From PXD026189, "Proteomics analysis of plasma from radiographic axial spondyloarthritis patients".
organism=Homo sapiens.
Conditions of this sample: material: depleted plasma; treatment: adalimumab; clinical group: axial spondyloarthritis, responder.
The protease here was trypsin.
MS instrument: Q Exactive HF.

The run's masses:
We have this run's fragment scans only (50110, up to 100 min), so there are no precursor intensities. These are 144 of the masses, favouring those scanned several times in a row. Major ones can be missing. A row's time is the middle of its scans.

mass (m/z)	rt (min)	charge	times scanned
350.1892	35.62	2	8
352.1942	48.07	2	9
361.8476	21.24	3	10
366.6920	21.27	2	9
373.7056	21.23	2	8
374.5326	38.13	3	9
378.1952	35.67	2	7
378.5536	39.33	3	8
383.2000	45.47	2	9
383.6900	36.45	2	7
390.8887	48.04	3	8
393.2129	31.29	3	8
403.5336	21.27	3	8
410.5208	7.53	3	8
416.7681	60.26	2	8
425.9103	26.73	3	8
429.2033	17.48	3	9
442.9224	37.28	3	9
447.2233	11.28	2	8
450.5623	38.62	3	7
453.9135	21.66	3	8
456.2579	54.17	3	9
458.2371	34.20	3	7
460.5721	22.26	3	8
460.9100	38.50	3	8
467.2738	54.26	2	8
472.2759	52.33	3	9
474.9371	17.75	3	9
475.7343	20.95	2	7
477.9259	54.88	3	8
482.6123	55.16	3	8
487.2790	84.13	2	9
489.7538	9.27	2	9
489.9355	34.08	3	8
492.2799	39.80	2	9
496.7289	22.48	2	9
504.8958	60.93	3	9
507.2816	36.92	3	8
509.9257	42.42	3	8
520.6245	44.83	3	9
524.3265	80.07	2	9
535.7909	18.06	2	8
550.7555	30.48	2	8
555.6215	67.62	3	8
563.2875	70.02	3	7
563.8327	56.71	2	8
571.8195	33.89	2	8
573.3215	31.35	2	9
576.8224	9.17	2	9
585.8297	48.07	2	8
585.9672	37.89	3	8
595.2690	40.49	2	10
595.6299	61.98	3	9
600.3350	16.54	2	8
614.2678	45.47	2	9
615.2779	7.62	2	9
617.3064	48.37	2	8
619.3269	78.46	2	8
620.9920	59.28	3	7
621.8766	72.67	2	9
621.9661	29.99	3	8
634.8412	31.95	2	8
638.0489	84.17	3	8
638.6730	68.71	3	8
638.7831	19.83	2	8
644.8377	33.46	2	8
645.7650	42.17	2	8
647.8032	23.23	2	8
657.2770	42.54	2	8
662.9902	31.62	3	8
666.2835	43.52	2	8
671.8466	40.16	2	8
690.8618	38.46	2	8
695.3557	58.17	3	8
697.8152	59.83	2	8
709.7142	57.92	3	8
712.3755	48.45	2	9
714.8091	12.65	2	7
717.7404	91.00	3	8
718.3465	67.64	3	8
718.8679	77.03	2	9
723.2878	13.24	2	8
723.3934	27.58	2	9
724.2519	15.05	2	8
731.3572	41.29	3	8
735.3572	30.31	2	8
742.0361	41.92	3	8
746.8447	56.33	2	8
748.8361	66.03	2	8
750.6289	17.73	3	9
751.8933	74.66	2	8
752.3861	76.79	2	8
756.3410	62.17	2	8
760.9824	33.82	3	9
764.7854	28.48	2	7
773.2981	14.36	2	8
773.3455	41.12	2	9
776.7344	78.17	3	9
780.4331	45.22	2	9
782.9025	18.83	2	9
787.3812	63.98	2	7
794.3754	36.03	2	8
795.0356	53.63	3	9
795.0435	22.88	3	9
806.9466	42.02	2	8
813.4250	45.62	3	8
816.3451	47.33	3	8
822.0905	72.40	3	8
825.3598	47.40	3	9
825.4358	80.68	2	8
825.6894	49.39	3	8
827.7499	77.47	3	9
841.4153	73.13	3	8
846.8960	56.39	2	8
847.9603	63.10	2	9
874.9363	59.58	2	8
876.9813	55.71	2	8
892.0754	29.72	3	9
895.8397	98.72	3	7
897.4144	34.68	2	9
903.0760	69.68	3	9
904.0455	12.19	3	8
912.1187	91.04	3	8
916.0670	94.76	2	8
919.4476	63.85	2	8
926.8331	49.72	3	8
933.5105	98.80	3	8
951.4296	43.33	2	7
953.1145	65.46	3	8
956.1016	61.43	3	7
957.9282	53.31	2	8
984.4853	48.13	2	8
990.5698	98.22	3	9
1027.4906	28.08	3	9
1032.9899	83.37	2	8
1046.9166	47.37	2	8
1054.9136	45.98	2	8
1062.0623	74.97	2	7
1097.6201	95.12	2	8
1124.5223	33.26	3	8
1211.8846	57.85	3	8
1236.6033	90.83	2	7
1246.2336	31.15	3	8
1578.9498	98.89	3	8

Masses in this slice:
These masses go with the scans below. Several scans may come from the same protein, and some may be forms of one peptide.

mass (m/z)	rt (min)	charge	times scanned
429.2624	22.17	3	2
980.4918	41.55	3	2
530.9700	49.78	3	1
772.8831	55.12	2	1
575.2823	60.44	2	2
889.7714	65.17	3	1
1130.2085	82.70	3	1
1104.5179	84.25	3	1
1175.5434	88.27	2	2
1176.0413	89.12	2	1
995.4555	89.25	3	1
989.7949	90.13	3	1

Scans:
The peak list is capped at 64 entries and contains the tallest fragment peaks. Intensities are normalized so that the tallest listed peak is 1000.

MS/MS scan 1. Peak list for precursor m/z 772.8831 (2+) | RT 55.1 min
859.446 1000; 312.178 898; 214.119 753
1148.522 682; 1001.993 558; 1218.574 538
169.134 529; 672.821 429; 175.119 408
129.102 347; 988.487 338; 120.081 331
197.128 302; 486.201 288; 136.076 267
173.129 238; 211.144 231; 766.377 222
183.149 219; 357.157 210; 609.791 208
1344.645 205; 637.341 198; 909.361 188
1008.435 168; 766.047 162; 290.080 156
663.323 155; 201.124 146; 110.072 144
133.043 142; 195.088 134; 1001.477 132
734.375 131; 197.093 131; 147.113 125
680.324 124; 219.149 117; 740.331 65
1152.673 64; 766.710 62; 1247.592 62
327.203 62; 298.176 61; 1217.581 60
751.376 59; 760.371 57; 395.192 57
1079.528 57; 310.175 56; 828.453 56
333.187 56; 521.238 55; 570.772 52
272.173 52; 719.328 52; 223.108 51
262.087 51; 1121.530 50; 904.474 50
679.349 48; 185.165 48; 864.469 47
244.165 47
Peaks accounted for: 175.119: y1 +R | 333.187: y3 +SA | 663.323: y6 +C[Carbamidomethyl]GL | 859.446: y8 +PV | 988.487: y9 +E | 1148.522: y10 +C[Carbamidomethyl] | 1247.592: y11 +V | 1344.645: y12 +P | 672.821: y12^2+ | 201.124: b2 +SL | 298.176: b3 +P | 173.129: a2 | 357.157: PVC[Carbamidomethyl] internal | 486.201: PVC[Carbamidomethyl]E internal | 133.043: imm. C(cam)
Best hit: SLPVC[Carbamidomethyl]EPVC[Carbamidomethyl]GLSAR
Estimated probability: 99%
Source protein: Mannan-binding lectin serine protease 2 (MASP2, O00187)

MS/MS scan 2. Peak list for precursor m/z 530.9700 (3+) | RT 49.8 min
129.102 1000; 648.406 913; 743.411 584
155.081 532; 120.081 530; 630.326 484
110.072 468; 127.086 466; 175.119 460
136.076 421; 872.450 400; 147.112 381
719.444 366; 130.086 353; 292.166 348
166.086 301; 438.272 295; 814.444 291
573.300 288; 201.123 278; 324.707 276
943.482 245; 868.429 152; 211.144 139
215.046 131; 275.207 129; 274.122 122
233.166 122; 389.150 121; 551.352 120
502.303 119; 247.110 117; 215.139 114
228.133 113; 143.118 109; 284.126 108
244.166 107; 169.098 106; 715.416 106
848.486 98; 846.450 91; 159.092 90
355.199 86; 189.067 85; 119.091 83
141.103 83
Peaks accounted for: 147.112: y1 +K | 275.207: y2 +K | 438.272: y3 +Y | 551.352: y4 +L | 648.406: y5 +P | 324.707: y5^2+ | 719.444: y6 +A | 848.486: y7 +Q[Deamidated] | 630.326: b5 | 743.411: b6 +L | 872.450: b7 +Q[Deamidated] | 943.482: b8 +A | 129.102: y1-18 | 130.086: y1-17 | 715.416: a6 | 141.103: AP-28 internal | 169.098: AP internal | 211.144: PL internal | 274.122: IC[Carbamidomethyl] internal | 292.166: YK internal | 389.150: C[Carbamidomethyl]LD internal | 502.303: PLYK internal | 136.076: imm. Y
Best hit: KIC[Carbamidomethyl]LDLQ[Deamidated]APLYKK
Estimated probability: 99%
Source protein: Platelet factor 4 (PF4, P02776)

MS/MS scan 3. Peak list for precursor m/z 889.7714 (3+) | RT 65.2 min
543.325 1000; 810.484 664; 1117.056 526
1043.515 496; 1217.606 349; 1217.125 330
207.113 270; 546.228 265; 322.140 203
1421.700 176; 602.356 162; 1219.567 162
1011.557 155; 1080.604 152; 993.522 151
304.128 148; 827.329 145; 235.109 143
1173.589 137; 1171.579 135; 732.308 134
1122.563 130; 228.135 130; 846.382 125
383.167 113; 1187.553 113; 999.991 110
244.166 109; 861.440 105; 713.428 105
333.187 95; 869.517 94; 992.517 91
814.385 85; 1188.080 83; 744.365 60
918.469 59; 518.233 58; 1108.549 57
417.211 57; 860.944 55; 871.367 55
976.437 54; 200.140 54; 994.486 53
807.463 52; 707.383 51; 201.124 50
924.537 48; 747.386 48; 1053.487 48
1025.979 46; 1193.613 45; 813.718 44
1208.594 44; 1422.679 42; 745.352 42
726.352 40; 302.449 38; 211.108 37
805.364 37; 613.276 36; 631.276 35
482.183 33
Peaks accounted for: 807.463: y6 | 861.440: y14^2+ | 918.469: y15^2+ +N | 999.991: y16^2+ +Y | 1043.515: y17^2+ +S | 1117.056: y18^2+ +F | 1173.589: y19^2+ +L | 1217.125: y20^2+ +S | 235.109: b2 +AY | 322.140: b3 +S | 1108.549: y18-17^2+ | 1208.594: y20-17^2+ | 304.128: b3-18 | 417.211: b4-18 | 814.385: b7-18 | 207.113: a2
Best hit: AYSLFSYNTQ[Deamidated]GRDNELLVYKER
Estimated probability: 35%
Alternative assignments: AYSLFSYNTQGRDN[Deamidated]ELLVYKER, probability 30%; AYSLFSYN[Deamidated]TQGRDNELLVYKER, probability 15%
The peaks do not settle the modification site.
Source protein: Serum amyloid P-component (APCS, P02743)

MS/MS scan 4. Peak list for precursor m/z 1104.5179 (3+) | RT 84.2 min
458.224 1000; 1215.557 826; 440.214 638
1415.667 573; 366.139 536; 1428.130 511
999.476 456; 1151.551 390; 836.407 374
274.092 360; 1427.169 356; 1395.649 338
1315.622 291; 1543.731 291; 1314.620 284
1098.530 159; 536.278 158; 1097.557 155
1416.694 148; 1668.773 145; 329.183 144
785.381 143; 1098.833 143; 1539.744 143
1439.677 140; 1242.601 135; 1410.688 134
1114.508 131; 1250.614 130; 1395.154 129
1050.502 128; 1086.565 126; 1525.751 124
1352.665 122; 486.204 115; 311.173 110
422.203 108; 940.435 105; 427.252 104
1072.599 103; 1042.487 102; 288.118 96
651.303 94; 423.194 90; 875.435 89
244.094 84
Peaks accounted for: 423.194: y3 +M[Oxidation]EK | 536.278: y4 +L | 651.303: y5 +D | 836.407: y7 +GK | 999.476: y8 +Y | 1114.508: y9 +D | 1215.557: y10 +T | 1314.620: y11 +V | 1415.667: y12 +T | 1543.731: y13 +Q | 1427.169: y24^2+ | 329.183: b3 +Q[Deamidated]AK | 458.224: b4 +E | 1242.601: b11 | 1151.551: y10-64 | 311.173: b3-18 | 440.214: b4-18 | 1439.677: b13-18 | 1098.530: prec-17^3+ | 486.204: EPC[Carbamidomethyl]V internal | 1315.622: y11 M+1
Best hit: Q[Deamidated]AKEPC[Carbamidomethyl]VESLVSQYFQTVTDYGKDLM[Oxidation]EK with an M+1 precursor
Estimated probability: 90%
Source protein: Apolipoprotein A-II (APOA2, P02652)

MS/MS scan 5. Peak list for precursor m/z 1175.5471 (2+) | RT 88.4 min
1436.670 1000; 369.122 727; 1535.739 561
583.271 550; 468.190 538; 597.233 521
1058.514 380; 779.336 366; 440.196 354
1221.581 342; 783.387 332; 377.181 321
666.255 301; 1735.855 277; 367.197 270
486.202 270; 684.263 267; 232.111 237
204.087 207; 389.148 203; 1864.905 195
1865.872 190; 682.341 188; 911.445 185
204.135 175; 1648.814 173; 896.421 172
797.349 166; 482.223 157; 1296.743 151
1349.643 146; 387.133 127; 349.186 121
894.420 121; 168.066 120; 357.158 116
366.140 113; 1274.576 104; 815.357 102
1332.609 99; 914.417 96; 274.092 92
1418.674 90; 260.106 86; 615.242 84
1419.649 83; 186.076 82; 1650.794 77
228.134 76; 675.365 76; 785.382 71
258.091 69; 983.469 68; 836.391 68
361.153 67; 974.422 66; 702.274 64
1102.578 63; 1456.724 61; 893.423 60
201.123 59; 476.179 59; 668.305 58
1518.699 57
Peaks accounted for: 204.135: y2 +GK | 367.197: y3 +Y | 482.223: y4 +D | 583.271: y5 +T | 682.341: y6 +V | 783.387: y7 +T | 911.445: y8 +Q | 1058.514: y9 +F | 1221.581: y10 +Y | 1349.643: y11 +Q | 1436.670: y12 +S | 1535.739: y13 +V | 1648.814: y14 +L | 1735.855: y15 +S | 1864.905: y16 +E | 387.133: b3 +EPC[Carbamidomethyl] | 486.202: b4 +V | 615.242: b5 +E | 702.274: b6 +S | 815.357: b7 +L | 914.417: b8 +V | 349.186: y3-18 | 893.423: y8-18 | 894.420: y8-17 | 1332.609: y11-17 | 1418.674: y12-18 | 1419.649: y12-17 | 1518.699: y13-17 | 369.122: b3-18 | 468.190: b4-18 | 597.233: b5-18 | 684.263: b6-18 | 797.349: b7-18 | 896.421: b8-18 | 1274.576: b11-18 | 201.123: SL internal | 232.111: C[Carbamidomethyl]V-28 internal | 258.091: PC[Carbamidomethyl] internal | 260.106: C[Carbamidomethyl]V internal | 357.158: PC[Carbamidomethyl]V internal | 377.181: FQT internal | 389.148: C[Carbamidomethyl]VE internal | 476.179: C[Carbamidomethyl]VES internal
Best hit: EPC[Carbamidomethyl]VESLVSQYFQTVTDYGK
Estimated probability: 99%
Source protein: Apolipoprotein A-II (APOA2, P02652)

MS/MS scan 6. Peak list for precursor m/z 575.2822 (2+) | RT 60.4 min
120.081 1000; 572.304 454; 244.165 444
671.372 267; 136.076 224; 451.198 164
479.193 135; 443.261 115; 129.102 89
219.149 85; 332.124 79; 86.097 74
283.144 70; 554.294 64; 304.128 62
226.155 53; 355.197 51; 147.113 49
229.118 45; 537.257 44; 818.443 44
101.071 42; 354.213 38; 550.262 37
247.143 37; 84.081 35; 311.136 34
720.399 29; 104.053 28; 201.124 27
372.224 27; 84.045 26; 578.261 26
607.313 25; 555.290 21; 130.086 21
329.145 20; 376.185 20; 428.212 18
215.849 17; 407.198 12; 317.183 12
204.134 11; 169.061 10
Peaks accounted for: 147.113: y1 +K | 244.165: y2 +P | 372.224: y3 +Q | 443.261: y4 +A | 572.304: y5 +E | 671.372: y6 +V | 818.443: y7 +F | 169.061: b2 +[Gln->pyro-Glu]-QG | 332.124: b3 +Y | 479.193: b4 +F | 578.261: b5 +V | 129.102: y1-18 | 130.086: y1-17 | 226.155: y2-18 | 354.213: y3-18 | 355.197: y3-17 | 554.294: y5-18 | 84.045: a1 | 304.128: a3 | 451.198: a4 | 550.262: a5 | 201.124: VE-28 internal | 219.149: FV-28 internal | 229.118: VE internal | 247.143: FV internal | 311.136: EAQ-18 internal | 329.145: EAQ internal | 376.185: FVE internal | 428.212: VEAQ internal | 84.081: imm. K-17 | 101.071: imm. Q | 120.081: imm. F | 136.076: imm. Y
Best hit: [Gln->pyro-Glu]-QGYFVEAQPK
Estimated probability: 99%
Source protein: Serum amyloid P-component (APCS, P02743)

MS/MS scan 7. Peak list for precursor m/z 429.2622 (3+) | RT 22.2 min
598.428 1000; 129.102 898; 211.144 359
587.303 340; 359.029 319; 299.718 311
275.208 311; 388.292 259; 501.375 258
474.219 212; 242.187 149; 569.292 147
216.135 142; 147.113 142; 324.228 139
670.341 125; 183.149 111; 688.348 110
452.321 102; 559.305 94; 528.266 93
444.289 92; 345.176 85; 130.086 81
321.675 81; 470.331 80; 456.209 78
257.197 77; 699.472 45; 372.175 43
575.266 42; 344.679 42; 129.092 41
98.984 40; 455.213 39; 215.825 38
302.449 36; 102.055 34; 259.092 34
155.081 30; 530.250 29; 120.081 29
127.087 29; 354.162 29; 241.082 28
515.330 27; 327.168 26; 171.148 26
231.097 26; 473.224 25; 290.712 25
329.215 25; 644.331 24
Peaks accounted for: 147.113: y1 +K | 275.208: y2 +K | 388.292: y3 +I | 501.375: y4 +L | 598.428: y5 +P | 299.718: y5^2+ | 699.472: y6 +T | 216.135: b2 +SK | 345.176: b3 +E | 474.219: b4 +Q[Deamidated] | 587.303: b5 +L | 688.348: b6 +T | 344.679: b6^2+ | 129.102: y1-18 | 130.086: y1-17 | 257.197: y2-18 | 327.168: b3-18 | 456.209: b4-18 | 569.292: b5-18 | 670.341: b6-18 | 559.305: a5 | 183.149: PL-28 internal | 211.144: PL internal | 231.097: EQ[Deamidated]-28 internal | 241.082: EQ[Deamidated]-18 internal | 242.187: IK internal | 259.092: EQ[Deamidated] internal | 324.228: PLI internal | 372.175: EQ[Deamidated]L internal | 452.321: PLIK internal | 473.224: EQ[Deamidated]LT internal | 102.055: imm. E
Best hit: SKEQ[Deamidated]LTPLIKK
Estimated probability: 99%
Source protein: Apolipoprotein A-II (APOA2, P02652)

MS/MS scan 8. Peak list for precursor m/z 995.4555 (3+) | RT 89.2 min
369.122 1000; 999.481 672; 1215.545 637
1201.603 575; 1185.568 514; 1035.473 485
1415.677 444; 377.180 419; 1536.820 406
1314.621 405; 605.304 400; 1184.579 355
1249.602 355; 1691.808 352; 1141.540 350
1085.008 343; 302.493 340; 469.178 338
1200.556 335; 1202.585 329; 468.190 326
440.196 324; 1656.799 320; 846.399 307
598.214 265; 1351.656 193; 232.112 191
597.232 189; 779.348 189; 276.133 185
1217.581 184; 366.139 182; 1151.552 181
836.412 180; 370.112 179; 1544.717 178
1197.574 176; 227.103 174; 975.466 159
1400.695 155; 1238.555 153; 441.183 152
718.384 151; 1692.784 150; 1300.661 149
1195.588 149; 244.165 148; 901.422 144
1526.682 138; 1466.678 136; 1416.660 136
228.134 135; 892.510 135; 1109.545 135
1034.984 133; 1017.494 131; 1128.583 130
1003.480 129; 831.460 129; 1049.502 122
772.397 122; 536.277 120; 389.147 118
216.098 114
Peaks accounted for: 536.277: y4 | 836.412: y7 +GKD | 999.481: y8 +Y | 1215.545: y10 +TD | 1314.621: y11 +V | 1415.677: y12 +T | 1544.717: y13 +Q[Deamidated] | 1691.808: y14 +F | 846.399: y14^2+ | 1035.473: y17^2+ +SQY | 1085.008: y18^2+ +V | 1141.540: y19^2+ +L | 1249.602: y21^2+ +ES | 227.103: b2 +EP | 1151.552: y10-64 | 1526.682: y13-18 | 1003.480: y17-64^2+ | 1109.545: y19-64^2+ | 1217.581: y21-64^2+ | 369.122: b3-18 | 468.190: b4-18 | 597.232: b5-18 | 216.098: SQ internal | 389.147: C[Carbamidomethyl]VE internal
Best hit: EPC[Carbamidomethyl]VESLVSQYFQ[Deamidated]TVTDYGKDLM[Oxidation]EK with an M+1 precursor
Estimated probability: 90%
Source protein: Apolipoprotein A-II (APOA2, P02652)

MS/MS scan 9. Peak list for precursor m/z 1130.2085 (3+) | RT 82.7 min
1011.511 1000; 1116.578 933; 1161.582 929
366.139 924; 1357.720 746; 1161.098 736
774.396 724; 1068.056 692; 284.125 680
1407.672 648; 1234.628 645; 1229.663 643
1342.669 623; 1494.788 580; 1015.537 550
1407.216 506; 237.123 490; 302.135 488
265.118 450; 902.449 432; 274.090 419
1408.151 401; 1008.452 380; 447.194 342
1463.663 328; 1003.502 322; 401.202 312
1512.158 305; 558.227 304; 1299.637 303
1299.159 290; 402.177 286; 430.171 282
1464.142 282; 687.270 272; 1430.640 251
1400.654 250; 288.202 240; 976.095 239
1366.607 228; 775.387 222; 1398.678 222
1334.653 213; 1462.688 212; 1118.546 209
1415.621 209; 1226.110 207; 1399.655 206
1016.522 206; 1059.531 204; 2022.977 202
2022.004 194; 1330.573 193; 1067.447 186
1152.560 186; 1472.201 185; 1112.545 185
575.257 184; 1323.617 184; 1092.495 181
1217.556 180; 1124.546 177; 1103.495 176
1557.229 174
Peaks accounted for: 288.202: y2 +LR | 774.396: y6 | 902.449: y7 +Q | 1015.537: y8 +L | 1116.578: y9 +T | 1229.663: y10 +L | 1357.720: y11 +Q | 1494.788: y12 +H | 2022.004: y17 | 1011.511: y17^2+ | 1068.056: y18^2+ +L | 1161.098: y19^2+ +W | 1234.628: y20^2+ +F | 1299.159: y21^2+ +E | 1342.669: y22^2+ +S | 447.194: b5 | 575.257: b6 +Q | 1067.447: b10 | 1366.607: b12 +WL | 1059.531: y18-17^2+ | 1226.110: y20-17^2+ | 1398.678: y23-17^2+ | 1462.688: y24-17^2+ | 430.171: b5-17 | 558.227: b6-17 | 687.270: b7-17
Best hit: AGFGNQESEFWLGNENLHQLTLQGNWELR with an M+1 precursor
Estimated probability: 90%
Source protein: Ficolin-3 (FCN3, O75636)

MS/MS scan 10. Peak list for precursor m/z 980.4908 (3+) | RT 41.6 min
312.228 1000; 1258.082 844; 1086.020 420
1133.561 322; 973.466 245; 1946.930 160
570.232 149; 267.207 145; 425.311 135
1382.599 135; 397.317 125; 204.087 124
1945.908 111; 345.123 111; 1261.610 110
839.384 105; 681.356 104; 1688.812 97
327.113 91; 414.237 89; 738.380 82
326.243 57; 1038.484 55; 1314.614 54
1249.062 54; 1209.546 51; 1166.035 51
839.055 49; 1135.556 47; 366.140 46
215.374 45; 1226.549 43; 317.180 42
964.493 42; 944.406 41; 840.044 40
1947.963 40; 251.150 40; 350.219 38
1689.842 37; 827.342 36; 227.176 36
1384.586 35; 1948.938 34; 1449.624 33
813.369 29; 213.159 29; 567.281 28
Peaks accounted for: none made
Best hit: none found

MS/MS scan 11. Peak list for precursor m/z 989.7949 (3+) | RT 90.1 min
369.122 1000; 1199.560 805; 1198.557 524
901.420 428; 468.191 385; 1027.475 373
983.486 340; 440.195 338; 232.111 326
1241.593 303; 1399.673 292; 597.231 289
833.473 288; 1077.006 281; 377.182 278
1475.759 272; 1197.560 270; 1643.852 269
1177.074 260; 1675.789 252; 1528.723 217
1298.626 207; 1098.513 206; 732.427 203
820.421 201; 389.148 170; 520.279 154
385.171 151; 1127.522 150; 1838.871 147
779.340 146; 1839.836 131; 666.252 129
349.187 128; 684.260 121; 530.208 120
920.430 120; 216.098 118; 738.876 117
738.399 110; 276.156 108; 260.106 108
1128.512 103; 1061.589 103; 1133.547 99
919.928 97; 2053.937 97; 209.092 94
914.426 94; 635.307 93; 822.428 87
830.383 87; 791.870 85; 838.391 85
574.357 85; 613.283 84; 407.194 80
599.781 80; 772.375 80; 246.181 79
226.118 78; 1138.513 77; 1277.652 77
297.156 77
Against scan 5, the neutral mass is about 617.28 Da heavier. Shared peaks include scan 5's b8. Shifted by that mass: scan 5's y8 to 1528.723 (y13 here), y9 to 1675.789 (y14 here), y12 to 2053.937 (y17 here).
Peaks accounted for: 276.156: y2 +EK | 407.194: y3 +M | 520.279: y4 +L | 635.307: y5 +D | 820.421: y7 +GK | 983.486: y8 +Y | 1098.513: y9 +D | 1199.560: y10 +T | 1298.626: y11 +V | 1399.673: y12 +T | 1528.723: y13 +Q[Deamidated] | 1675.789: y14 +F | 838.391: y14^2+ | 919.928: y15^2+ +Y | 2053.937: y17 +SQ | 1027.475: y17^2+ | 1077.006: y18^2+ +V | 1133.547: y19^2+ +L | 1177.074: y20^2+ +S | 1241.593: y21^2+ +E | 914.426: b8 | 209.092: b2-18 | 369.122: b3-18 | 468.191: b4-18 | 597.231: b5-18 | 684.260: b6-18 | 216.098: SQ internal | 232.111: C[Carbamidomethyl]V-28 internal | 260.106: C[Carbamidomethyl]V internal | 349.187: YGK internal | 389.148: C[Carbamidomethyl]VE internal | 920.430: y15^2+ M+1
Best hit: EPC[Carbamidomethyl]VESLVSQYFQ[Deamidated]TVTDYGKDLMEK
Estimated probability: 99%
Source protein: Apolipoprotein A-II (APOA2, P02652)

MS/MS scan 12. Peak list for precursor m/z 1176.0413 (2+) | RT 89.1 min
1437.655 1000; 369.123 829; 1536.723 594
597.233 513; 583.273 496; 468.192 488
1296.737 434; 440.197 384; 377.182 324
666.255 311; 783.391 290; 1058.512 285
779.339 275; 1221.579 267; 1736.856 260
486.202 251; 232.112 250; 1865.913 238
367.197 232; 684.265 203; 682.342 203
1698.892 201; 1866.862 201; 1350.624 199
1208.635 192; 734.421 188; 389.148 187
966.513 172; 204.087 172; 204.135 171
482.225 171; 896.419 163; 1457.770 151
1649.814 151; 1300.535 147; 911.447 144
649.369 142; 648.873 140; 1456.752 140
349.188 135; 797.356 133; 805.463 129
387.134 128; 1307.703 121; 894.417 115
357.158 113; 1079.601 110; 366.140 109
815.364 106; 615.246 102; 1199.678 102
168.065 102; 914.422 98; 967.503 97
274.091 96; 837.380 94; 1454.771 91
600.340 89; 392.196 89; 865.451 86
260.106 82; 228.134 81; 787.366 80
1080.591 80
Compared with scan 5, the neutral mass is about 0.99 Da heavier. The peaks in common include scan 5's y3, y4, y5, y6, y7, y8, y9 and y10. Moved by the same mass: scan 5's y11 to 1350.624, y12 to 1437.655, y13 to 1536.723, y14 to 1649.814.
Peaks accounted for: 204.135: y2 +GK | 367.197: y3 +Y | 482.225: y4 +D | 583.273: y5 +T | 682.342: y6 +V | 783.391: y7 +T | 911.447: y8 +Q | 1058.512: y9 +F | 1221.579: y10 +Y | 1350.624: y11 +Q[Deamidated] | 1437.655: y12 +S | 1536.723: y13 +V | 1649.814: y14 +L | 387.134: b3 +EPC[Carbamidomethyl] | 486.202: b4 +V | 615.246: b5 +E | 815.364: b7 +SL | 914.422: b8 +V | 349.188: y3-18 | 894.417: y8-17 | 369.123: b3-18 | 468.192: b4-18 | 597.233: b5-18 | 684.265: b6-18 | 797.356: b7-18 | 896.419: b8-18 | 787.366: a7 | 232.112: C[Carbamidomethyl]V-28 internal | 260.106: C[Carbamidomethyl]V internal | 357.158: PC[Carbamidomethyl]V internal | 377.182: FQT internal | 389.148: C[Carbamidomethyl]VE internal
Best hit: EPC[Carbamidomethyl]VESLVSQ[Deamidated]YFQTVTDYGK
Estimated probability: 99%
Source protein: Apolipoprotein A-II (APOA2, P02652)

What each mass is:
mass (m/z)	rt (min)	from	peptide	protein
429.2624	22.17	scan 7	SKEQ[Deamidated]LTPLIKK	APOA2
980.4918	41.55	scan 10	no label	-
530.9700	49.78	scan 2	KIC[Carbamidomethyl]LDLQ[Deamidated]APLYKK	PF4
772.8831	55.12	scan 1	SLPVC[Carbamidomethyl]EPVC[Carbamidomethyl]GLSAR	MASP2
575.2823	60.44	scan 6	[Gln->pyro-Glu]-QGYFVEAQPK	APCS
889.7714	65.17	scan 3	AYSLFSYNTQ[Deamidated]GRDNELLVYKER (site uncertain)	APCS
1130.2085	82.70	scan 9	AGFGNQESEFWLGNENLHQLTLQGNWELR with an M+1 precursor	FCN3
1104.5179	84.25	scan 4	Q[Deamidated]AKEPC[Carbamidomethyl]VESLVSQYFQTVTDYGKDLM[Oxidation]EK with an M+1 precursor	APOA2
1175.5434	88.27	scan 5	EPC[Carbamidomethyl]VESLVSQYFQTVTDYGK	APOA2
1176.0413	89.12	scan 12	EPC[Carbamidomethyl]VESLVSQ[Deamidated]YFQTVTDYGK	APOA2
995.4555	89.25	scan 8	EPC[Carbamidomethyl]VESLVSQYFQ[Deamidated]TVTDYGKDLM[Oxidation]EK with an M+1 precursor	APOA2
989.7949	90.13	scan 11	EPC[Carbamidomethyl]VESLVSQYFQ[Deamidated]TVTDYGKDLMEK	APOA2

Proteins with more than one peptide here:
- Scans 3 and 6: 2 peptides of Serum amyloid P-component (APCS, P02743). These scans cover residues 65-86 and 140-149 of its 223 residues.
- Scans 4, 5, 7, 8, 11 and 12: 4 peptides of Apolipoprotein A-II (APOA2, P02652). These scans cover residues 24-51 and 68-78 of its 100 residues.